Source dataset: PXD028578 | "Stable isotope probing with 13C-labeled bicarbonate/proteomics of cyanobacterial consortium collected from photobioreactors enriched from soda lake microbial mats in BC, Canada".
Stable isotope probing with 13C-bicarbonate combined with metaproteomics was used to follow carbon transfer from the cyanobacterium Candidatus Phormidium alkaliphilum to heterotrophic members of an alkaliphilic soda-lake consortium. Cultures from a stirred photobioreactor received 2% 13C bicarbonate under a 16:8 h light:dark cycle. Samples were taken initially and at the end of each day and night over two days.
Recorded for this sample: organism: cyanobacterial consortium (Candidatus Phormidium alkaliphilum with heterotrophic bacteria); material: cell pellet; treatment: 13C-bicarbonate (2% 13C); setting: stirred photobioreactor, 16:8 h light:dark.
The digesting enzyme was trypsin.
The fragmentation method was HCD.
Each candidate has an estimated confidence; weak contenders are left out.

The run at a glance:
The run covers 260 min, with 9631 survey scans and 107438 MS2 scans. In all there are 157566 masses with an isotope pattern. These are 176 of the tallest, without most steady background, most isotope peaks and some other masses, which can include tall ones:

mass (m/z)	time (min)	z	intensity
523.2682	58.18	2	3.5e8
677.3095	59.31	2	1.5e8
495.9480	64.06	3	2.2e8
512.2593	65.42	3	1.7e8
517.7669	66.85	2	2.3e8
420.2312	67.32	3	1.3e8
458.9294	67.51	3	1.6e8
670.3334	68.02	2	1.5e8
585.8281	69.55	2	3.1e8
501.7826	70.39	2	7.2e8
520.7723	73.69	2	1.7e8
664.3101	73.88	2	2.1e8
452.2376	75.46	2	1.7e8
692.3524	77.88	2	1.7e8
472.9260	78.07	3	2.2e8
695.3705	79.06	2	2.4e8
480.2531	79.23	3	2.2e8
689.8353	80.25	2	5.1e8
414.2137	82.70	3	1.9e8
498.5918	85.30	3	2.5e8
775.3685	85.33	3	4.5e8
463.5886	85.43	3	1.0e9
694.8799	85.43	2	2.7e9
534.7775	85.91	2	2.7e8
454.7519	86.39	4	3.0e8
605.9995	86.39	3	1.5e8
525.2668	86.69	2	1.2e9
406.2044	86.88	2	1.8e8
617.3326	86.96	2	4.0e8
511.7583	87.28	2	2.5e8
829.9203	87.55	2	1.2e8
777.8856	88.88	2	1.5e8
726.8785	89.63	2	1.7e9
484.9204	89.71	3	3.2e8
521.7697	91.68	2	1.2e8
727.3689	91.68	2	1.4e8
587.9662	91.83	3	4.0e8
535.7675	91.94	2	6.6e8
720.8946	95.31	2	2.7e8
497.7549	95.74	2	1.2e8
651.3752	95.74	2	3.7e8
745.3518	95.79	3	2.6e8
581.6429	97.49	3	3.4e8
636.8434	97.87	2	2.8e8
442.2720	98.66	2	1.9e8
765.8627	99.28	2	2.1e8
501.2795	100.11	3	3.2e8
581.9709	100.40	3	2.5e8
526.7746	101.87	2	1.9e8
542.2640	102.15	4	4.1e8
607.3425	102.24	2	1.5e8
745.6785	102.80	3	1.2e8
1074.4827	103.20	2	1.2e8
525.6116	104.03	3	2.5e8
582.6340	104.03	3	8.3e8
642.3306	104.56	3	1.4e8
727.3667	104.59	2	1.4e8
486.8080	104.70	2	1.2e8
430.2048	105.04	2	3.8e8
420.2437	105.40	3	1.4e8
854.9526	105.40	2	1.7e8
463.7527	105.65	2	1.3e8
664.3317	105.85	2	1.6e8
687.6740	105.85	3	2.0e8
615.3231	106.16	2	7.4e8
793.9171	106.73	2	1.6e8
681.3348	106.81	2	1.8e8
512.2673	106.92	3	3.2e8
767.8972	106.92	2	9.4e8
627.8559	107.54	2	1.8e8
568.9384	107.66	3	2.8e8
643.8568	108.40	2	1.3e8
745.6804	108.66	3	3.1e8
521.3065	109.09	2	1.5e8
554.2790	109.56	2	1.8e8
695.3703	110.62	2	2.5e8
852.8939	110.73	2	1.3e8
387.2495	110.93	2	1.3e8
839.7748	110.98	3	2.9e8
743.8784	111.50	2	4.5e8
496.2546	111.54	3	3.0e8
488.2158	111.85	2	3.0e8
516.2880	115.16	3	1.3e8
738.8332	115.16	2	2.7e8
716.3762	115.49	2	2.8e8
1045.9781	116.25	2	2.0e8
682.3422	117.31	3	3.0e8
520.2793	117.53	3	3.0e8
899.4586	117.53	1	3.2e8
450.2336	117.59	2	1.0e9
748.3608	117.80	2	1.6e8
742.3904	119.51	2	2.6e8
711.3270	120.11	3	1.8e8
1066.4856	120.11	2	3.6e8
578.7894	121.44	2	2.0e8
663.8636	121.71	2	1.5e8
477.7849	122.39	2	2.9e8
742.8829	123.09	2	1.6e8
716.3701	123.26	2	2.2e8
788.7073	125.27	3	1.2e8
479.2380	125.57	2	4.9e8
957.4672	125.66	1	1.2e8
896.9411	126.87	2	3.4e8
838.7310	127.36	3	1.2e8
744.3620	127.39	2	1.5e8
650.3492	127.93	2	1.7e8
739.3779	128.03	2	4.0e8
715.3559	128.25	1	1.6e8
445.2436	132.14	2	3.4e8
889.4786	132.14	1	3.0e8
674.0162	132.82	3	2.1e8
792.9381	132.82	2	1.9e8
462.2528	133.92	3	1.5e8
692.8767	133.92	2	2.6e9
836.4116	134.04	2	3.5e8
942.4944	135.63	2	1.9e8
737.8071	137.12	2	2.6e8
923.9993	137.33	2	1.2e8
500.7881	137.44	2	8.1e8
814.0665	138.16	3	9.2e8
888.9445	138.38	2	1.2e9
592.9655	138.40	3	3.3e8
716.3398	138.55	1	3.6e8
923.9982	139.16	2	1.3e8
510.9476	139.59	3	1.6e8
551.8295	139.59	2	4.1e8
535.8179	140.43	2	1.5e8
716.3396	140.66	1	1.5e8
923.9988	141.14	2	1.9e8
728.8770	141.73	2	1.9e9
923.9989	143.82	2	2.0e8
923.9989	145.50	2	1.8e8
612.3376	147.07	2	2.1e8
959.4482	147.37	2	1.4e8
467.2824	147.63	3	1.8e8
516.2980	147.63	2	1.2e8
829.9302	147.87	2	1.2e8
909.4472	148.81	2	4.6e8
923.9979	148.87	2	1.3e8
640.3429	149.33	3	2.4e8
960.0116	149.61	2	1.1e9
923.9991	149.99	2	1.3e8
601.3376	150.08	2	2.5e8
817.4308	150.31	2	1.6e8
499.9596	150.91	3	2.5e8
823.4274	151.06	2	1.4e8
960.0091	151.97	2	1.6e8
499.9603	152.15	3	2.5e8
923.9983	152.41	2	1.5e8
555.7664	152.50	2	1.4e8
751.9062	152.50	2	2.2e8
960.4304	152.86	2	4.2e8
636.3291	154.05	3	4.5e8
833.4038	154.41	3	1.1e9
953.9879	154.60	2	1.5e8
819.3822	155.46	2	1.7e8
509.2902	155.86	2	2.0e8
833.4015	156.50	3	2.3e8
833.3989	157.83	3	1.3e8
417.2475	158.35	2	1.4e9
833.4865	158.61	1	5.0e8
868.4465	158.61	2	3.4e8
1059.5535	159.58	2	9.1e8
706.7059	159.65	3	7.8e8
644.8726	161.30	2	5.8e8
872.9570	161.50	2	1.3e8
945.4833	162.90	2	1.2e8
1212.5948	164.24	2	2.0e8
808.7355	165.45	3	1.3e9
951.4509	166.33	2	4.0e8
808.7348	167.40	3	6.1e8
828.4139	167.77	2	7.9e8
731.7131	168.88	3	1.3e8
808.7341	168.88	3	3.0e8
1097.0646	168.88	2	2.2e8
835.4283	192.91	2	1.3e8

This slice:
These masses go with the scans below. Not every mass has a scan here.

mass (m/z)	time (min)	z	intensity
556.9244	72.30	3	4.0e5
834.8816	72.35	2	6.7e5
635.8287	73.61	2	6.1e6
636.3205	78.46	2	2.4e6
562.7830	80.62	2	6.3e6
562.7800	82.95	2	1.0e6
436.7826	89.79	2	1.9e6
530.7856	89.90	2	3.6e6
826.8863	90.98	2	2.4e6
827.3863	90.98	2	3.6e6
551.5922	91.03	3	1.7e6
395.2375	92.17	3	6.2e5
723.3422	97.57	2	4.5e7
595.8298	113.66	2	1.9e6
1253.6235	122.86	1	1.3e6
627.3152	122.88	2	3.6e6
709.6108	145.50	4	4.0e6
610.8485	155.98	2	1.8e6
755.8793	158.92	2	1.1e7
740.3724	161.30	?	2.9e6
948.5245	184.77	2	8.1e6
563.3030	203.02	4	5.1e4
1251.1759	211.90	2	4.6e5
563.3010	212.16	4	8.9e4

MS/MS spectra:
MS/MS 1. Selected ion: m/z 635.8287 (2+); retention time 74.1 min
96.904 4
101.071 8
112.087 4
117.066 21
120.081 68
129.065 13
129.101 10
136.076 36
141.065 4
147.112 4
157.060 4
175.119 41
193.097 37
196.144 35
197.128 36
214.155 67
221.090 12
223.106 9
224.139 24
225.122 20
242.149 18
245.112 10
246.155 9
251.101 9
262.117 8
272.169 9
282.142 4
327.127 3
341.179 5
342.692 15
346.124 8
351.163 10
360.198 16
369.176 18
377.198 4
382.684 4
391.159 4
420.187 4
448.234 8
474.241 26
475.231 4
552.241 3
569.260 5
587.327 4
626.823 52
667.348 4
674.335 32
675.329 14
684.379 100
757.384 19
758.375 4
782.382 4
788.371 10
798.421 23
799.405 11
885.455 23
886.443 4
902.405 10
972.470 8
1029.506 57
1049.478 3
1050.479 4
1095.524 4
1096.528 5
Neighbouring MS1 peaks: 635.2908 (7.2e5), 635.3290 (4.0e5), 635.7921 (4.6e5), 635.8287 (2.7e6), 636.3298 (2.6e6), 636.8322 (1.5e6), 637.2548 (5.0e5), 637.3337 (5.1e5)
Peptide: QLGSSNPLNNAR [secure, 99%]
Fragment ions: 684.379 (y6), 214.155 (a2), 1029.506 (y10), 626.823 (parent-H2O++), 175.119 (y1), 474.241 (y4), 224.139 (b2-H2O), 798.421 (y7), 885.455 (y8), 225.122 (b2-NH3), 369.176 (b4-NH3), 242.149 (b2), 360.198 (y3), 342.692 (y6++), 246.155 (y2), 101.071 (a1), 569.260 (b6-H2O), 1096.528 (b11), 282.142 (b3-NH3), 667.348 (y6-NH3), 112.087 (immonium R-NH3), 587.327 (y5)

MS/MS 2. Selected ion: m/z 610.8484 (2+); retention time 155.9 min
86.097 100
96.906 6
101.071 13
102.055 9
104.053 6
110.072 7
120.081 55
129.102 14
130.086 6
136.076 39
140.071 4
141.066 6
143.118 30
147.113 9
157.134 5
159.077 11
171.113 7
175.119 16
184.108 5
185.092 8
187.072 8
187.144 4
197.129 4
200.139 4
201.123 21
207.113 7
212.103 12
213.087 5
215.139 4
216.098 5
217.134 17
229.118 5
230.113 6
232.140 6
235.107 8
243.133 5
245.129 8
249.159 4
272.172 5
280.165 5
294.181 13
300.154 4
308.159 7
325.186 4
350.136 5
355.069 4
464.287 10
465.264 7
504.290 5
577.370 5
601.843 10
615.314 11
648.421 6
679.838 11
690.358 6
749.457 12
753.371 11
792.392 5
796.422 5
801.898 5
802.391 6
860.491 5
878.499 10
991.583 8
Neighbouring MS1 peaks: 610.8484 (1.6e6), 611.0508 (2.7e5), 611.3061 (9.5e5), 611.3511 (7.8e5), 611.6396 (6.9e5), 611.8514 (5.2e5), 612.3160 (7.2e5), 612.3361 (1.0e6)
Peptide: QTIETALGLFK [secure, 99%]
Fragment ions: 86.097 (immonium L/I), 120.081 (immonium F), 143.118 (internal LG-CO), 129.102 (y1-H2O), 294.181 (y2), 101.071 (a1), 212.103 (b2-H2O), 749.457 (y7), 601.843 (parent-H2O++), 878.499 (y8), 464.287 (y4), 147.113 (y1), 102.055 (immonium E), 991.583 (y9), 171.113 (internal LG), 130.086 (y1-NH3), 230.113 (b2), 577.370 (y5), 860.491 (y8-H2O), 213.087 (b2-NH3), 796.422 (b8-H2O), 243.133 (internal IE), 215.139 (internal TI), 325.186 (b3-H2O), 187.144 (internal TI-CO), 197.129 (internal TI-H2O)

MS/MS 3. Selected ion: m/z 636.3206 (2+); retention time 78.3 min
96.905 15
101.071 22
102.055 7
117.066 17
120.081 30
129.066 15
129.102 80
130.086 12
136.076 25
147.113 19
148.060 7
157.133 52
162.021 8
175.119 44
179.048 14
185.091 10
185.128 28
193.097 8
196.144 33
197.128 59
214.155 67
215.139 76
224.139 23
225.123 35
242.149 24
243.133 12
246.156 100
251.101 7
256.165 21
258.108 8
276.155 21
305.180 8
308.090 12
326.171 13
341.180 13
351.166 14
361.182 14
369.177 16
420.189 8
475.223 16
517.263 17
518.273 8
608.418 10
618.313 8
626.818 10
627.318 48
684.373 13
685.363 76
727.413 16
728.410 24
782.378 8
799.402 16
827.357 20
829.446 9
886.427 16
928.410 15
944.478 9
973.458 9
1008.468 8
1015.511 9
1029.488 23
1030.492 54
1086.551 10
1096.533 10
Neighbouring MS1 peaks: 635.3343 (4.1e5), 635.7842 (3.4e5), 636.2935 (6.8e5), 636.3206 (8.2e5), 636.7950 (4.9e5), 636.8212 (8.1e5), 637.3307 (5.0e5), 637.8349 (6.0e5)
Relative to scan 1, this peptide measures about 0.98 Da heavier. Recurring here: that scan's b2, y1 and y2. Shifted by that mass: scan 1's y3 to 361.182, y4 to 475.223, y6 to 685.363, y7 to 799.402, y8 to 886.427.
Peptide: QLGSSNPLNN[Deamidated]AR [secure, 99%]
Fragment ions: 246.156 (y2), 685.363 (y6), 214.155 (a2), 1030.492 (y10), 627.318 (parent-H2O++), 175.119 (y1), 225.123 (b2-NH3), 242.149 (b2), 224.139 (b2-H2O), 101.071 (a1), 799.402 (y7), 369.177 (b4-NH3), 475.223 (y4), 886.427 (y8), 361.182 (y3), 973.458 (y9), 782.378 (y7-NH3), 1008.468 (b10-H2O)

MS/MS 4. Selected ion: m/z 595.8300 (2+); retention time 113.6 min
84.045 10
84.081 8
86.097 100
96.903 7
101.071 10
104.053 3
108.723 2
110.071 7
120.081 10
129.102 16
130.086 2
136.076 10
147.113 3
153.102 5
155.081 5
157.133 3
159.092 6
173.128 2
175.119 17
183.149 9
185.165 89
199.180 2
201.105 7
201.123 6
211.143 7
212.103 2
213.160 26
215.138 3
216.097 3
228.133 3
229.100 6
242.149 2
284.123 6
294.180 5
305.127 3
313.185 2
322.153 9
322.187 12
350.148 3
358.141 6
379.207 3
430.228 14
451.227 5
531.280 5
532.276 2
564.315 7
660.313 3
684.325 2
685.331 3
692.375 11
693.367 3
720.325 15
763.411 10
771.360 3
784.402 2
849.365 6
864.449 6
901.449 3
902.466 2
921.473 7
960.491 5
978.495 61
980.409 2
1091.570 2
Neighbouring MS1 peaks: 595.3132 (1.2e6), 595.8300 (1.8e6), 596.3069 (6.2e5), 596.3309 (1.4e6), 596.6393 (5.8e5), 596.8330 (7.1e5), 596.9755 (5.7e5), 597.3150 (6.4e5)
Peptide: VLGGTAQLEFR [secure, 99%]
Fragment ions: 86.097 (immonium L/I), 185.165 (a2), 978.495 (y9), 213.160 (b2), 175.119 (y1), 322.187 (y2), 692.375 (y5), 84.045 (immonium E-H2O), 101.071 (immonium Q), 120.081 (immonium F), 763.411 (y6), 921.473 (y8), 564.315 (y4), 864.449 (y7), 451.227 (y3), 960.491 (y9-H2O), 228.133 (internal LGG), 216.097 (internal GGT), 242.149 (internal QL), 1091.570 (y10), 313.185 (internal AQL)

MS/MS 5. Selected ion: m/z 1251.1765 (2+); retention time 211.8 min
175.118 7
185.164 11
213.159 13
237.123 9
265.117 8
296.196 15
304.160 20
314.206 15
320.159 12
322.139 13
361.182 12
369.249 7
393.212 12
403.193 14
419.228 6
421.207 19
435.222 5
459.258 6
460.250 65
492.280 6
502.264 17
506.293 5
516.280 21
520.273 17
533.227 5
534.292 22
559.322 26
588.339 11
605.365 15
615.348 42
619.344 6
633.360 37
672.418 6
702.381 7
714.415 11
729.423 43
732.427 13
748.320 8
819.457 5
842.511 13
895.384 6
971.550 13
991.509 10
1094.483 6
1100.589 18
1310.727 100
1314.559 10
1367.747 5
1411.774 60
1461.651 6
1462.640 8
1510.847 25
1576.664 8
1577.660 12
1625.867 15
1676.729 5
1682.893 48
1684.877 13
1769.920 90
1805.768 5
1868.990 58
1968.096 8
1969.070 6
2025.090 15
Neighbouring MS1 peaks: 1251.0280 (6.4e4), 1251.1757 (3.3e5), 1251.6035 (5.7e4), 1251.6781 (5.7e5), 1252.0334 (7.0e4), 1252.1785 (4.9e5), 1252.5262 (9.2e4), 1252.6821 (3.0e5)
Peptide: LVTYGVVSGDVTPIEEIGLVGVRE [secure, 99%]
Fragment ions: 1310.727 (y12), 1769.920 (y17), 460.250 (y4), 1411.774 (y13), 1868.990 (y18), 1682.893 (y16), 729.423 (y7), 615.348 (b6-H2O), 633.360 (b6), 559.322 (y5), 1510.847 (y14), 534.292 (b5), 516.280 (b5-H2O), 304.160 (y2), 421.207 (internal VTYG), 1100.589 (y10), 605.365 (a6), 2025.090 (y20), 314.206 (b3), 296.196 (b3-H2O), 1625.867 (y15), 842.511 (y8), 971.550 (y9), 322.139 (internal TYG), 732.427 (b7), 213.159 (b2), 320.159 (internal YGV), 714.415 (b7-H2O), 185.164 (a2), 991.509 (b10), 237.123 (internal TY-CO), 265.117 (internal TY), 369.249 (internal LVGV), 419.228 (internal YGVV), 459.258 (b4-H2O), 819.457 (b8), 506.293 (a5)

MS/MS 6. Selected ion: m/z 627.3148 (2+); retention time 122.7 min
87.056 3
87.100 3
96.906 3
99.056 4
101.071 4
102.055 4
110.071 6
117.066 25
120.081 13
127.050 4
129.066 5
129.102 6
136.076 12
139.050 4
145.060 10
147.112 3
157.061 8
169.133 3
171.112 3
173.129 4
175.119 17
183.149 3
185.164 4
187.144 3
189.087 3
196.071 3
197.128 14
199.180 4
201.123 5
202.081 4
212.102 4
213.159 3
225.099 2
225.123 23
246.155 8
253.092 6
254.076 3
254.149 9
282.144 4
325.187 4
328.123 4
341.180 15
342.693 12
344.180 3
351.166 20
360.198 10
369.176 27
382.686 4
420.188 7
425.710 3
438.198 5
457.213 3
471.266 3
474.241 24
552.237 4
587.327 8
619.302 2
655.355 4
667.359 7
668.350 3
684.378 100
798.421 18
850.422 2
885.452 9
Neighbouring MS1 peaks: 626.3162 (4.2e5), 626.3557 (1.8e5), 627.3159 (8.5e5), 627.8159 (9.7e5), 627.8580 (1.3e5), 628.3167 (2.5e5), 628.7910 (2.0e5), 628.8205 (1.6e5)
Compared with scan 1, this peptide measures about 17.03 Da lighter. Recurring here: that scan's y2, y3, y4, y5, y6, y6++, y7 and y8. Shifted by that mass: scan 1's b2 to 225.123.
Peptide: [Gln->pyro-Glu]-QLGSSNPLNNAR [secure, 99%]
Fragment ions: 684.378 (y6), 369.176 (b4), 117.066 (internal GS-CO), 474.241 (y4), 225.123 (b2), 351.166 (b4-H2O), 798.421 (y7), 175.119 (y1), 341.180 (a4), 197.128 (a2), 342.693 (y6++), 360.198 (y3), 145.060 (internal GS), 254.149 (a3), 885.452 (y8), 587.327 (y5), 246.155 (y2), 438.198 (b5-H2O), 552.237 (b6-H2O), 282.144 (b3), 212.102 (internal NP), 202.081 (internal SN), 127.050 (internal GS-H2O), 101.071 (immonium Q), 325.187 (internal NPL), 457.213 (y4-NH3), 87.056 (immonium N), 171.112 (internal LG)

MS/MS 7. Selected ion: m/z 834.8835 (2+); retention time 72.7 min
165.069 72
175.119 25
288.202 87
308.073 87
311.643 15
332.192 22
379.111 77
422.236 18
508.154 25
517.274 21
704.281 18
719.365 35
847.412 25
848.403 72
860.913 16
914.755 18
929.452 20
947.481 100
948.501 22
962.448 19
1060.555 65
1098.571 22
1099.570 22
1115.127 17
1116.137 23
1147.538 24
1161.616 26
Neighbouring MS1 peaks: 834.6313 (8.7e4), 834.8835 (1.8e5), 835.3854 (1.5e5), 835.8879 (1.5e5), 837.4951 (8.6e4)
Peptide: M[Oxidation]C[Carbamidomethyl]AETIVETTNAGQK [secure, 99%]
Fragment ions: 947.481 (y9), 308.073 (b2), 379.111 (b3), 848.403 (y8), 1060.555 (y10), 719.365 (y7), 1161.616 (y11), 508.154 (b4), 332.192 (y3), 517.274 (y5), 704.281 (b6-H2O)

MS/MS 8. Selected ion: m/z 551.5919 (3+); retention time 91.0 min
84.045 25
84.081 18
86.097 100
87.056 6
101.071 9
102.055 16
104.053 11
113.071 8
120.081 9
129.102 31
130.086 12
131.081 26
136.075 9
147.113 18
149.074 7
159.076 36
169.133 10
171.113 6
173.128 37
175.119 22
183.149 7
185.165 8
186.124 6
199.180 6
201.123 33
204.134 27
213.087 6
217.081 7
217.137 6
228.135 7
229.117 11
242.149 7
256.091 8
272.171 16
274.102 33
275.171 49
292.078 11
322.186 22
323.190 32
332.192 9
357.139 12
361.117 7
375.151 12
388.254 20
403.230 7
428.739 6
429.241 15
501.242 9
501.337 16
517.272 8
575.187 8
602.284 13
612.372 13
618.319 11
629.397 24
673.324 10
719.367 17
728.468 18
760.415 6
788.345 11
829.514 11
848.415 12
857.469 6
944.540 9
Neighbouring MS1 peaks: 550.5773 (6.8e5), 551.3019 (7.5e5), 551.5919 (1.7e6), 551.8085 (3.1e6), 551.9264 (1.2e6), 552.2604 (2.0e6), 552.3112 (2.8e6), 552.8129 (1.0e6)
Relative to scan 7, the neutral mass is about 16.00 Da lighter. The peaks in common include that scan's y3, y5, y7 and y8. Moved by the same mass: that scan's b2 to 292.078.
Peptide: MC[Carbamidomethyl]AETIVETTNAGQK [secure, 99%]
Fragment ions: 86.097 (immonium L/I), 275.171 (y2), 129.102 (y1-H2O), 84.045 (immonium E-H2O), 147.113 (y1), 84.081 (immonium K-NH3), 719.367 (y7), 102.055 (immonium E), 130.086 (y1-NH3), 848.415 (y8), 292.078 (b2), 104.053 (immonium M), 618.319 (y6), 332.192 (y3), 101.071 (immonium Q), 517.272 (y5), 361.117 (internal C[Carbamidomethyl]AE), 403.230 (y4), 87.056 (immonium N)

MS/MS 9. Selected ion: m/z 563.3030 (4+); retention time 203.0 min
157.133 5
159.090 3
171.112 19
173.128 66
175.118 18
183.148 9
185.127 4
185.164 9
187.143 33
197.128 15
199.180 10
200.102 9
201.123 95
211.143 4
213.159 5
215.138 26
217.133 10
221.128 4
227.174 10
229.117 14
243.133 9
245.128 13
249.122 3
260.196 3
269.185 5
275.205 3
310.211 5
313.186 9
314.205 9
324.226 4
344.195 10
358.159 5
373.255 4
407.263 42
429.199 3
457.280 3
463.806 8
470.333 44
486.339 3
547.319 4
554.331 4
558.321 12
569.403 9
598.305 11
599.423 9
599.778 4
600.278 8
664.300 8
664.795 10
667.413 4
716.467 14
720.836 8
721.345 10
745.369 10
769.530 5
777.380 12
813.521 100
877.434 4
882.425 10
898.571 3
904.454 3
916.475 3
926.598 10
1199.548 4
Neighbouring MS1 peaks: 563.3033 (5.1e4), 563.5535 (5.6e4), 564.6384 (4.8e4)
Peptide: AVITLAQLLEC[Carbamidomethyl]GVHFGHQTR [probable, 90%]
Fragment ions: 171.112 (b2), 175.118 (y1), 777.380 (y13++), 598.305 (y5), 745.369 (y6), 882.425 (y7), 200.102 (y5+++), 664.300 (y11++), 720.836 (y12++), 599.778 (y10++)

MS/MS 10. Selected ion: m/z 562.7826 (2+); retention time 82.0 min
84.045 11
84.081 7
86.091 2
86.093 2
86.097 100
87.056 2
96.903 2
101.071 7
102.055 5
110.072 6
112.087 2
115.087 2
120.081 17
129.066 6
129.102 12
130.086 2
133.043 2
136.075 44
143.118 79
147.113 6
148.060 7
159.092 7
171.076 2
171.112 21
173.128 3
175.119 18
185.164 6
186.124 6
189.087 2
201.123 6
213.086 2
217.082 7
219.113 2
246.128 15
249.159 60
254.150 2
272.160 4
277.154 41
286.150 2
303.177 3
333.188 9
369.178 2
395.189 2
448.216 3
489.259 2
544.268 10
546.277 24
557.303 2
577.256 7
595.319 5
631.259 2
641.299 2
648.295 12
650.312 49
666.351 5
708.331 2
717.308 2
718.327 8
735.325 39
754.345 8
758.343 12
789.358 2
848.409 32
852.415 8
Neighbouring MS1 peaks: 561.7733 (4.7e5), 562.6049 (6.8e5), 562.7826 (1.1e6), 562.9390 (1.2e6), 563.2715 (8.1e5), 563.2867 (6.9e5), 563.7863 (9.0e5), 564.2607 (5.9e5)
Peptide: LYISAEDASR [secure, 99%]
Fragment ions: 86.097 (immonium L/I), 249.159 (a2), 136.075 (immonium Y), 277.154 (b2), 735.325 (y7), 848.409 (y8), 175.119 (y1), 648.295 (y6), 84.045 (immonium E-H2O), 333.188 (y3), 577.256 (y5), 201.123 (internal IS), 102.055 (immonium E), 272.160 (internal ISA), 173.128 (internal IS-CO), 448.216 (y4), 112.087 (immonium R-NH3), 717.308 (y7-H2O), 254.150 (internal ISA-H2O)

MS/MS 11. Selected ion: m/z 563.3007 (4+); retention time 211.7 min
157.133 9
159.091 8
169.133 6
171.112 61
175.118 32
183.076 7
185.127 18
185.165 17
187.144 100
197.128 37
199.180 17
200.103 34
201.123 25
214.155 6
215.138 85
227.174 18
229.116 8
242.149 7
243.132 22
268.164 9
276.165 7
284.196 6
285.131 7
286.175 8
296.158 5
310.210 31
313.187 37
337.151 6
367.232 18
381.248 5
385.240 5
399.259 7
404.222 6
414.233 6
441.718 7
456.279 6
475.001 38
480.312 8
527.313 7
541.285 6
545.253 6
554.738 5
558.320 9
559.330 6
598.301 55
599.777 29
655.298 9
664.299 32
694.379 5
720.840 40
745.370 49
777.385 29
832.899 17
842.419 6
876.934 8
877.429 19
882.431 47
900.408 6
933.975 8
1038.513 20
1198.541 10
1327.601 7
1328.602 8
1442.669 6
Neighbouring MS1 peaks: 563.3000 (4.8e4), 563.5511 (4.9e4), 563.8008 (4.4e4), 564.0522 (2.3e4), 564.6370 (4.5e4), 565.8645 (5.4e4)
Same precursor as scan 9, but 9 min later. Recurring here: scan 9's y5, y5+++, y6, y7, y10++, y11++, y12++ and y13++.
Peptide: AVITLAQLLEC[Carbamidomethyl]GVHFGHQTR [secure, 99%]
Fragment ions: 187.144 (internal IT-CO), 215.138 (internal IT), 171.112 (b2), 598.301 (y5), 745.370 (y6), 882.431 (y7), 720.840 (y12++), 197.128 (internal IT-H2O), 313.187 (internal LAQ), 200.103 (y5+++), 175.118 (y1), 664.299 (y11++), 599.777 (y10++), 777.385 (y13++), 243.132 (internal LE), 1038.513 (y9), 367.232 (b4-H2O), 185.127 (internal LA), 227.174 (internal LL), 199.180 (internal LL-CO), 832.899 (y14-NH3++), 1198.541 (y10), 268.164 (internal TLA-H2O), 655.298 (y11-H2O++), 157.133 (internal LA-CO), 480.312 (b5-H2O), 286.175 (internal TLA), 876.934 (y15++), 1328.602 (y11 isotope), 242.149 (internal QL), 276.165 (y2), 285.131 (internal HF), 441.718 (y7++), 1327.601 (y11), 399.259 (internal ITLA), 404.222 (y3), 541.285 (y4), 414.233 (internal TLAQ), 284.196 (b3), 214.155 (internal QL-CO), 385.240 (b4)

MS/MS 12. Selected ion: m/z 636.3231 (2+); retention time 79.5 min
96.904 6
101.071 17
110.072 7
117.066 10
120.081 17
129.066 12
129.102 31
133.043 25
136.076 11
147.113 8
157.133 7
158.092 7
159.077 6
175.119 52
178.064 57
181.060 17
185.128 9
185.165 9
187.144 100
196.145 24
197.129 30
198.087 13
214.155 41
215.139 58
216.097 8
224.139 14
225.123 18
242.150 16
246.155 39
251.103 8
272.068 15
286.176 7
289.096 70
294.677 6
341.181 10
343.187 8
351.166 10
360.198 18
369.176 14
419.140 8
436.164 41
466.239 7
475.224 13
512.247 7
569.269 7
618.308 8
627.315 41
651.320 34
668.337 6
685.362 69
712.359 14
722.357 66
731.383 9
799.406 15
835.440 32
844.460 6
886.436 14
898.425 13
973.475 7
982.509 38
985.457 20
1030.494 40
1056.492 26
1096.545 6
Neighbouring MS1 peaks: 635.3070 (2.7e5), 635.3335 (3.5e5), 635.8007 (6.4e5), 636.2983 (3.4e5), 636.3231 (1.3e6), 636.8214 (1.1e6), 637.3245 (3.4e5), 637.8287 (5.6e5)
Same precursor as scan 3. A modification may sit on another residue here, which would move the fragments between the two sites. The peaks in common include that scan's y1, y2, y4, y6, y7, y8, y9 and y10.
Peptide: QLGSSNPLN[Deamidated]NAR [favoured, 75%]; or QLGSSNPLNN[Deamidated]AR [outside chance, 20%]
The doubt is over which residue is modified.
Fragment ions for the leading candidate: 685.362 (y6), 175.119 (y1), 214.155 (a2), 627.315 (parent-H2O++), 1030.494 (y10), 246.155 (y2), 225.123 (b2-NH3), 360.198 (y3), 101.071 (a1), 242.150 (b2), 799.406 (y7), 369.176 (b4-NH3), 224.139 (b2-H2O), 886.436 (y8), 475.224 (y4), 343.187 (y6++), 569.269 (b6-H2O), 158.092 (y1-NH3), 973.475 (y9), 668.337 (y6-NH3)

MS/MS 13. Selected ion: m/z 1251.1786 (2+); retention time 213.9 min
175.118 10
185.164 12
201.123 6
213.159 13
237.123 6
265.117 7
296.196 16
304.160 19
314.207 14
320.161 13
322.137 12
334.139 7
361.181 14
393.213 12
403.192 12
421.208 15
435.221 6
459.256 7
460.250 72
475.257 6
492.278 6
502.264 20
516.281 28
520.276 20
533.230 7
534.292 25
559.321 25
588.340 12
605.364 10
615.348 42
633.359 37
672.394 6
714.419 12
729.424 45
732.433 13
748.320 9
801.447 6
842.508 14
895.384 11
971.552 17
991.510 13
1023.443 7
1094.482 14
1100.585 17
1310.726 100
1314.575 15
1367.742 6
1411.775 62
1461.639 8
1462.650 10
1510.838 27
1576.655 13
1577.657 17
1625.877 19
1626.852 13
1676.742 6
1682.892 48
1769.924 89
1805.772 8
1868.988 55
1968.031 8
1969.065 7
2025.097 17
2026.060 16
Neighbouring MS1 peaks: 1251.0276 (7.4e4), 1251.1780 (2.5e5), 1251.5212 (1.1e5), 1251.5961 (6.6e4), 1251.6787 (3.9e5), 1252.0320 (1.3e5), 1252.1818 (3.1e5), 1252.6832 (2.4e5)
The same precursor as scan 5, but 2 min later. Shared peaks include scan 5's y12, y13, y14, y15, y16, y17, y18 and y20.
Peptide: LVTYGVVSGDVTPIEEIGLVGVRE [secure, 99%]
Fragment ions: 1310.726 (y12), 1769.924 (y17), 460.250 (y4), 1411.775 (y13), 1868.988 (y18), 1682.892 (y16), 729.424 (y7), 615.348 (b6-H2O), 633.359 (b6), 516.281 (b5-H2O), 1510.838 (y14), 559.321 (y5), 534.292 (b5), 1625.877 (y15), 304.160 (y2), 1100.585 (y10), 971.552 (y9), 2025.097 (y20), 296.196 (b3-H2O), 421.208 (internal VTYG), 314.207 (b3), 842.508 (y8), 320.161 (internal YGV), 213.159 (b2), 991.510 (b10), 732.433 (b7), 714.419 (b7-H2O), 185.164 (a2), 322.137 (internal TYG), 605.364 (a6), 459.256 (b4-H2O), 265.117 (internal TY), 801.447 (b8-H2O), 672.394 (y6), 201.123 (internal VT), 237.123 (internal TY-CO)

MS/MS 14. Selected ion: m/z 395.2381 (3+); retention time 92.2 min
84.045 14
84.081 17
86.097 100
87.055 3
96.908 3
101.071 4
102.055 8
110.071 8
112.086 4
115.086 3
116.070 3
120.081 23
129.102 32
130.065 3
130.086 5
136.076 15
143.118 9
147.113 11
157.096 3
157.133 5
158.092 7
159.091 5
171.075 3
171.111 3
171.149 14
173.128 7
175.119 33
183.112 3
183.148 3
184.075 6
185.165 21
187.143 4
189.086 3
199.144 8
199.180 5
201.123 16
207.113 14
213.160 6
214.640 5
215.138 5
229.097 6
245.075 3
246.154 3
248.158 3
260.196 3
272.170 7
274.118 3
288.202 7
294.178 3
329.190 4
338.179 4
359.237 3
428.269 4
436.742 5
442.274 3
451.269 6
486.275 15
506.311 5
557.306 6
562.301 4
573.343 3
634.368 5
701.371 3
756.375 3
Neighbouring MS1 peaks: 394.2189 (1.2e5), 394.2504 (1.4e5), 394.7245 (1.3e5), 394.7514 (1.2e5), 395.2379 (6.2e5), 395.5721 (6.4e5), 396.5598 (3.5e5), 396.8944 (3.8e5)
Peptide: LVVVVMDRPR [probable, 95%]
Fragment ions: 86.097 (immonium L/I), 175.119 (y1), 185.165 (a2), 486.275 (y8++), 272.170 (y2), 158.092 (y1-NH3), 213.160 (b2), 436.742 (y7++), 214.640 (y3++), 428.269 (y3), 112.086 (immonium R-NH3), 756.375 (y6-NH3)

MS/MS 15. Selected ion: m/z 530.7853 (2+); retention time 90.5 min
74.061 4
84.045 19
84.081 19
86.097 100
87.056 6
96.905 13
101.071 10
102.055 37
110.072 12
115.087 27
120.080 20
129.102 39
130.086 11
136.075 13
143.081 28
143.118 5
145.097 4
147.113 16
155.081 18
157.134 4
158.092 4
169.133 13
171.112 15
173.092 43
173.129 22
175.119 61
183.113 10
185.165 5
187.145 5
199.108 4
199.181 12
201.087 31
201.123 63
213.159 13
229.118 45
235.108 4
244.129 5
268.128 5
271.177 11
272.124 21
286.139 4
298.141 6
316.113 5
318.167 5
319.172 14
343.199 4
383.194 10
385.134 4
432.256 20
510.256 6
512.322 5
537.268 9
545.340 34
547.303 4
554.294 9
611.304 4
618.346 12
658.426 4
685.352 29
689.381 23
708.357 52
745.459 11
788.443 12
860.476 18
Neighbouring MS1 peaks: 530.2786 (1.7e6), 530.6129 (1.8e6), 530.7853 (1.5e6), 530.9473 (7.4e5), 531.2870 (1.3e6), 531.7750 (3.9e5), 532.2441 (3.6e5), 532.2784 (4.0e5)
Peptide: AEDSIIIGSR [secure, 99%]
Fragment ions: 86.097 (immonium L/I), 175.119 (y1), 173.092 (a2), 102.055 (immonium E), 545.340 (y5), 201.087 (b2), 432.256 (y4), 84.045 (immonium E-H2O), 860.476 (y8), 319.172 (y3), 745.459 (y7), 316.113 (b3), 158.092 (y1-NH3), 658.426 (y6), 611.304 (b6-H2O), 385.134 (b4-H2O)

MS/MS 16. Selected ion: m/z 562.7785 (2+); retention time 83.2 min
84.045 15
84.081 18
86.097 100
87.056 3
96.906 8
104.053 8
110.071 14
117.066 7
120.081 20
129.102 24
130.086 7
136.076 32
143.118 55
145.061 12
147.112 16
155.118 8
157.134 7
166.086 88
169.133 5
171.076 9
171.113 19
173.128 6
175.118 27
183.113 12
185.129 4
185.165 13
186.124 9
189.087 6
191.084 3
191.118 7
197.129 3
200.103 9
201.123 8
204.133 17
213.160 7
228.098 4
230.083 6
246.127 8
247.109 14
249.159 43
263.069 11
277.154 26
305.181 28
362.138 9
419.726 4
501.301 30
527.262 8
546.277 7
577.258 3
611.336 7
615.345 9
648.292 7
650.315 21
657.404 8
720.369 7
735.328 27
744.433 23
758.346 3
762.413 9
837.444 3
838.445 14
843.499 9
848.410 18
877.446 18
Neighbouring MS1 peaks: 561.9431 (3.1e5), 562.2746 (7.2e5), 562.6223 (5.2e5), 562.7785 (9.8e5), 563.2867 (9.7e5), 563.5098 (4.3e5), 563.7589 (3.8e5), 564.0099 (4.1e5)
Same precursor as scan 10. The peaks in common include scan 10's b2, y1, y5, y6, y7 and y8.
Peptide: LYISAEDASR [probable, 90%]
Fragment ions: 86.097 (immonium L/I), 249.159 (a2), 136.076 (immonium Y), 175.118 (y1), 735.328 (y7), 277.154 (b2), 848.410 (y8), 84.045 (immonium E-H2O), 648.292 (y6), 577.258 (y5)

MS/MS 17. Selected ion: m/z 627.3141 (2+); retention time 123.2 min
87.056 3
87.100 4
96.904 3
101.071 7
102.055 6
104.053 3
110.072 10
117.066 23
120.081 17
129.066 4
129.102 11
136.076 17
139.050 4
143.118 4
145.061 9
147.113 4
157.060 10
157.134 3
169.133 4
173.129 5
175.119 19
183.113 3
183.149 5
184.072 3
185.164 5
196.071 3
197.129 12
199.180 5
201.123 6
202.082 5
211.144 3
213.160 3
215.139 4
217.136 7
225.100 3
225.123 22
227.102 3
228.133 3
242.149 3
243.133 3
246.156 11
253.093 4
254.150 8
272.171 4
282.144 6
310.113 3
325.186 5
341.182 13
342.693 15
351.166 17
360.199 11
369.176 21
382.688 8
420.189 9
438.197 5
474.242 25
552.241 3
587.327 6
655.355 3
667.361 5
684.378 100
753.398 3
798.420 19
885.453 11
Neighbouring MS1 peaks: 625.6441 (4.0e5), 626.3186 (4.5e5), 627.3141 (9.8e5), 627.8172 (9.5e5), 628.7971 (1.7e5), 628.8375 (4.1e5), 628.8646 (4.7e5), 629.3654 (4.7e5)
The same precursor as scan 6. The peaks in common include that scan's y2, y3, y4, y5, y6, y6++, y7 and y8.
Peptide: [Gln->pyro-Glu]-QLGSSNPLNNAR [secure, 99%]
Fragment ions: 684.378 (y6), 474.242 (y4), 117.066 (internal GS-CO), 225.123 (b2), 369.176 (b4), 798.420 (y7), 175.119 (y1), 351.166 (b4-H2O), 342.693 (y6++), 341.182 (a4), 197.129 (a2), 885.453 (y8), 360.199 (y3), 246.156 (y2), 145.061 (internal GS), 254.150 (a3), 101.071 (immonium Q), 282.144 (b3), 587.327 (y5), 438.197 (b5-H2O), 183.149 (internal PL-CO), 202.082 (internal SN), 325.186 (internal NPL), 552.241 (b6-H2O), 184.072 (internal SN-H2O), 87.056 (immonium N), 211.144 (internal PL), 228.133 (internal LN)

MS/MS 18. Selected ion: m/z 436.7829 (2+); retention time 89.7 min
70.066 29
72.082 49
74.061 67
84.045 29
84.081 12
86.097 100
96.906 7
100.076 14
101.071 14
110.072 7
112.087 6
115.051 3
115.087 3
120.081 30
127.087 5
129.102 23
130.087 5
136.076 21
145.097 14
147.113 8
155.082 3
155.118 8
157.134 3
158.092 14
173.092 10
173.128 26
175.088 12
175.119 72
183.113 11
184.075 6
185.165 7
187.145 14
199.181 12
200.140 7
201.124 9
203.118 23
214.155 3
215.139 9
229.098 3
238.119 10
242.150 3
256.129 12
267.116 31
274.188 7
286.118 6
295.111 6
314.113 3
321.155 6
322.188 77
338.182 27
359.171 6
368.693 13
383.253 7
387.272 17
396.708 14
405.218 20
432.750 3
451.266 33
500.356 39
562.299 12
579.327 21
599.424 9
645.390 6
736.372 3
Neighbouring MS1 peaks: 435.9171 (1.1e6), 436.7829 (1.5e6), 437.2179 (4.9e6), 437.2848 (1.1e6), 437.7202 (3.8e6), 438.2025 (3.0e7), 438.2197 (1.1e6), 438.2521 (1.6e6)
Peptide: ATTVILVR [secure, 99%]
Fragment ions: 86.097 (immonium L/I), 175.119 (y1), 74.061 (immonium T), 72.082 (immonium V), 500.356 (y4), 387.272 (y3), 145.097 (a2), 158.092 (y1-NH3), 256.129 (b3-H2O), 173.092 (b2), 599.424 (y5), 274.188 (y2), 112.087 (immonium R-NH3), 155.082 (b2-H2O)

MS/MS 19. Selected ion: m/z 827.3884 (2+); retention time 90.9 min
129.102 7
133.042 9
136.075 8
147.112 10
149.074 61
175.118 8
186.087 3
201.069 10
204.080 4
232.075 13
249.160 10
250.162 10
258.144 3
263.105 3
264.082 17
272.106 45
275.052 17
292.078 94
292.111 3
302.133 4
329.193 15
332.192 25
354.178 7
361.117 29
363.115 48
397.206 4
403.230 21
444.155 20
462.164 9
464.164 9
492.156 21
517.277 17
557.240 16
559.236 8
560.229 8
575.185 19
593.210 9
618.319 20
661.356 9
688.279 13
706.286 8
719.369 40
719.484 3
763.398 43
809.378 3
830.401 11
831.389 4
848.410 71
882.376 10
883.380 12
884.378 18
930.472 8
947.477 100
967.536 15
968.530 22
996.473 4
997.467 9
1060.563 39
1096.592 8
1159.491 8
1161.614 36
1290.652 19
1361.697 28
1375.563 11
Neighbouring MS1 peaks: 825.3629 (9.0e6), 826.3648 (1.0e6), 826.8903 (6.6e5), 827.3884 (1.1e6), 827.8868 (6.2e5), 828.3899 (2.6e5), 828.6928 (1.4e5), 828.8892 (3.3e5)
Peptide: MC[Carbamidomethyl]AETIVETTNAGQK with an M+1 precursor [secure, 99%]
Fragment ions: 947.477 (y9), 292.078 (b2), 848.410 (y8), 363.115 (b3), 719.369 (y7), 1060.563 (y10), 1161.614 (y11), 361.117 (internal C[Carbamidomethyl]AE), 1361.697 (y13), 332.192 (y3), 403.230 (y4), 492.156 (b4), 618.319 (y6), 1290.652 (y12), 517.277 (y5), 264.082 (a2), 688.279 (b6-H2O), 232.075 (internal C[Carbamidomethyl]A), 830.401 (y8-H2O), 147.112 (y1), 133.042 (immonium C(cam)), 593.210 (b5), 462.164 (internal C[Carbamidomethyl]AET), 464.164 (a4), 706.286 (b6), 129.102 (y1-H2O), 302.133 (internal AET), 204.080 (internal C[Carbamidomethyl]A-CO), 831.389 (y8-NH3), 258.144 (y2-NH3), 186.087 (internal NA)

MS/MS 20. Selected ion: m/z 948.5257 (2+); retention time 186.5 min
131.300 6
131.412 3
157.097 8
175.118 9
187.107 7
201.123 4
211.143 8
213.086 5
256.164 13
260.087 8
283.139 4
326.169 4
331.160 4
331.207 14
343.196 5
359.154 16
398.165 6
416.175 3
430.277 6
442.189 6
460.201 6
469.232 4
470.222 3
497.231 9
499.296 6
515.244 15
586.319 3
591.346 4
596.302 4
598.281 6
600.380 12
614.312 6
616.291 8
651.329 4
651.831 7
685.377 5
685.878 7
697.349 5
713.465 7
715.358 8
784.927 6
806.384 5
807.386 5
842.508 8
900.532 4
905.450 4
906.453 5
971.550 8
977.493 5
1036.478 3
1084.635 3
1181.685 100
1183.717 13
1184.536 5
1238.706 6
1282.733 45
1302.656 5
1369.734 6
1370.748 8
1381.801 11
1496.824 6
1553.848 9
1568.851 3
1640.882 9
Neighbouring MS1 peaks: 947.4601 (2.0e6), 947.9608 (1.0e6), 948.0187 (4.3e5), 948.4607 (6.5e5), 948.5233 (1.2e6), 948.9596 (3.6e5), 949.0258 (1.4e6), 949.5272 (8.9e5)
Peptide: GVVSGDVTPIEEIGLVGVR [secure, 99%]
Fragment ions: 1181.685 (y11), 1282.733 (y12), 359.154 (internal VSGD), 515.244 (b6), 331.207 (y3), 256.164 (b3), 600.380 (y6), 1381.801 (y13), 175.118 (y1), 497.231 (b6-H2O), 1640.882 (y16), 1553.848 (y15), 971.550 (y9), 260.087 (internal SGD), 211.143 (internal PI), 715.358 (b8), 842.508 (y8), 157.097 (b2), 187.107 (internal VS), 713.465 (y7), 614.312 (b7), 430.277 (y4), 1496.824 (y14), 343.196 (b4), 697.349 (b8-H2O), 591.346 (y11++), 596.302 (b7-H2O), 201.123 (internal VT), 1084.635 (y10), 586.319 (a7)

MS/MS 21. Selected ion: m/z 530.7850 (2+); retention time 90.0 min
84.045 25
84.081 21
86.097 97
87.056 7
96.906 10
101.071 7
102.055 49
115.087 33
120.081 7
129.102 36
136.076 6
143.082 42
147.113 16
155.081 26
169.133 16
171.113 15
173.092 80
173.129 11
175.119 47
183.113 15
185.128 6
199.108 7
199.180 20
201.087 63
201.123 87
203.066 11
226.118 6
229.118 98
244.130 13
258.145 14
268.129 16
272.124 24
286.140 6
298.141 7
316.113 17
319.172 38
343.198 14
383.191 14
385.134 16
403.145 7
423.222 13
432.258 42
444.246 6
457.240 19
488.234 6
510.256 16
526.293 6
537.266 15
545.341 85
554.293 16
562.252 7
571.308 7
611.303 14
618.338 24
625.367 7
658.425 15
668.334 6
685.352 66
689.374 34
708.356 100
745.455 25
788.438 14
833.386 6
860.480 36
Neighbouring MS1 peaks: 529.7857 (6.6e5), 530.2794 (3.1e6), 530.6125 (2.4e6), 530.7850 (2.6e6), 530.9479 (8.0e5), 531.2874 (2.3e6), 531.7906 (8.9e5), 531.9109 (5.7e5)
The same precursor as scan 15. Shared peaks include scan 15's b3, y1, y3, y4, y5, y6, y7 and y8.
Peptide: AEDSIIIGSR [secure, 99%]
Fragment ions: 86.097 (immonium L/I), 545.341 (y5), 173.092 (a2), 201.087 (b2), 102.055 (immonium E), 175.119 (y1), 432.258 (y4), 319.172 (y3), 860.480 (y8), 84.045 (immonium E-H2O), 745.455 (y7), 316.113 (b3), 385.134 (b4-H2O), 658.425 (y6), 611.303 (b6-H2O), 258.145 (internal IGS), 403.145 (b4)
Probable co-eluting peptide: VEVDKNPVPTSFEK/3 at m/z 530.28, with 147.113 (y1), 229.118 (b2), 423.222 (y3), 510.256 (y4), 571.308 (b5), 685.352 (b6), 708.356 (y6)

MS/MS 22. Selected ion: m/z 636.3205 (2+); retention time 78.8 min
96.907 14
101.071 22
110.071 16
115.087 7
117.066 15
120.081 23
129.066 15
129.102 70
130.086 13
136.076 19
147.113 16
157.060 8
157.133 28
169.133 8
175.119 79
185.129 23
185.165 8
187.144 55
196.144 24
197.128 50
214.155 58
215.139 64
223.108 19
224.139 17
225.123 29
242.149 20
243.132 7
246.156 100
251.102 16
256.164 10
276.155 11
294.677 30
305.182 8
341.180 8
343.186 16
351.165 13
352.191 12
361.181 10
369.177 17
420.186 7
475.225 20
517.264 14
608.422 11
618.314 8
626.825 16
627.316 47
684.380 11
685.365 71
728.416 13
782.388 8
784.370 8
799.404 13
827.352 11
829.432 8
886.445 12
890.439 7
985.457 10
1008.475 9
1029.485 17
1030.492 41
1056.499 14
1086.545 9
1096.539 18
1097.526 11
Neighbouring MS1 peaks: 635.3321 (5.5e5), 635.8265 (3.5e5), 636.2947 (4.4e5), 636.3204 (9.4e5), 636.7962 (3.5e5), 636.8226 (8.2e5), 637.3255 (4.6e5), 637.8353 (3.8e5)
The same precursor as scan 3. Recurring here: that scan's y1, y2, y3, y4, y6, y7, y8 and y10.
Peptide: QLGSSNPLNN[Deamidated]AR [secure, 99%]
Fragment ions: 246.156 (y2), 175.119 (y1), 685.365 (y6), 214.155 (a2), 627.316 (parent-H2O++), 1030.492 (y10), 225.123 (b2-NH3), 101.071 (a1), 242.149 (b2), 475.225 (y4), 224.139 (b2-H2O), 369.177 (b4-NH3), 343.186 (y6++), 799.404 (y7), 886.445 (y8), 1097.526 (b11), 361.181 (y3), 1008.475 (b10-H2O), 782.388 (y7-NH3)

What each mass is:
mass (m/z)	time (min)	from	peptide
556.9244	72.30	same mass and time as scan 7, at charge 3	M[Oxidation]C[Carbamidomethyl]AETIVETTNAGQK
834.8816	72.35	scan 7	M[Oxidation]C[Carbamidomethyl]AETIVETTNAGQK
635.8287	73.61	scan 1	QLGSSNPLNNAR
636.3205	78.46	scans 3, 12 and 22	QLGSSNPLNN[Deamidated]AR
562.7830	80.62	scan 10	LYISAEDASR
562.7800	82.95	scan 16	LYISAEDASR
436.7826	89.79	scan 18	ATTVILVR
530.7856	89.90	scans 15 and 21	AEDSIIIGSR
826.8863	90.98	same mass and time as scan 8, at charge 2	MC[Carbamidomethyl]AETIVETTNAGQK
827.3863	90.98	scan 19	MC[Carbamidomethyl]AETIVETTNAGQK with an M+1 precursor
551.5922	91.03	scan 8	MC[Carbamidomethyl]AETIVETTNAGQK
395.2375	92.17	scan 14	LVVVVMDRPR
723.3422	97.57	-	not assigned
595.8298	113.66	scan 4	VLGGTAQLEFR
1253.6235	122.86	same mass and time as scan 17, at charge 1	[Gln->pyro-Glu]-QLGSSNPLNNAR
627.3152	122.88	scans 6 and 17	[Gln->pyro-Glu]-QLGSSNPLNNAR
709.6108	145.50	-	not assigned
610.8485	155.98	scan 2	QTIETALGLFK
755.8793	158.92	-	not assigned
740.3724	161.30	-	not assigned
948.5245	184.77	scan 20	GVVSGDVTPIEEIGLVGVR
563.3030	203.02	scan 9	AVITLAQLLEC[Carbamidomethyl]GVHFGHQTR
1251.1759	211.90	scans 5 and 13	LVTYGVVSGDVTPIEEIGLVGVRE
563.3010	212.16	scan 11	AVITLAQLLEC[Carbamidomethyl]GVHFGHQTR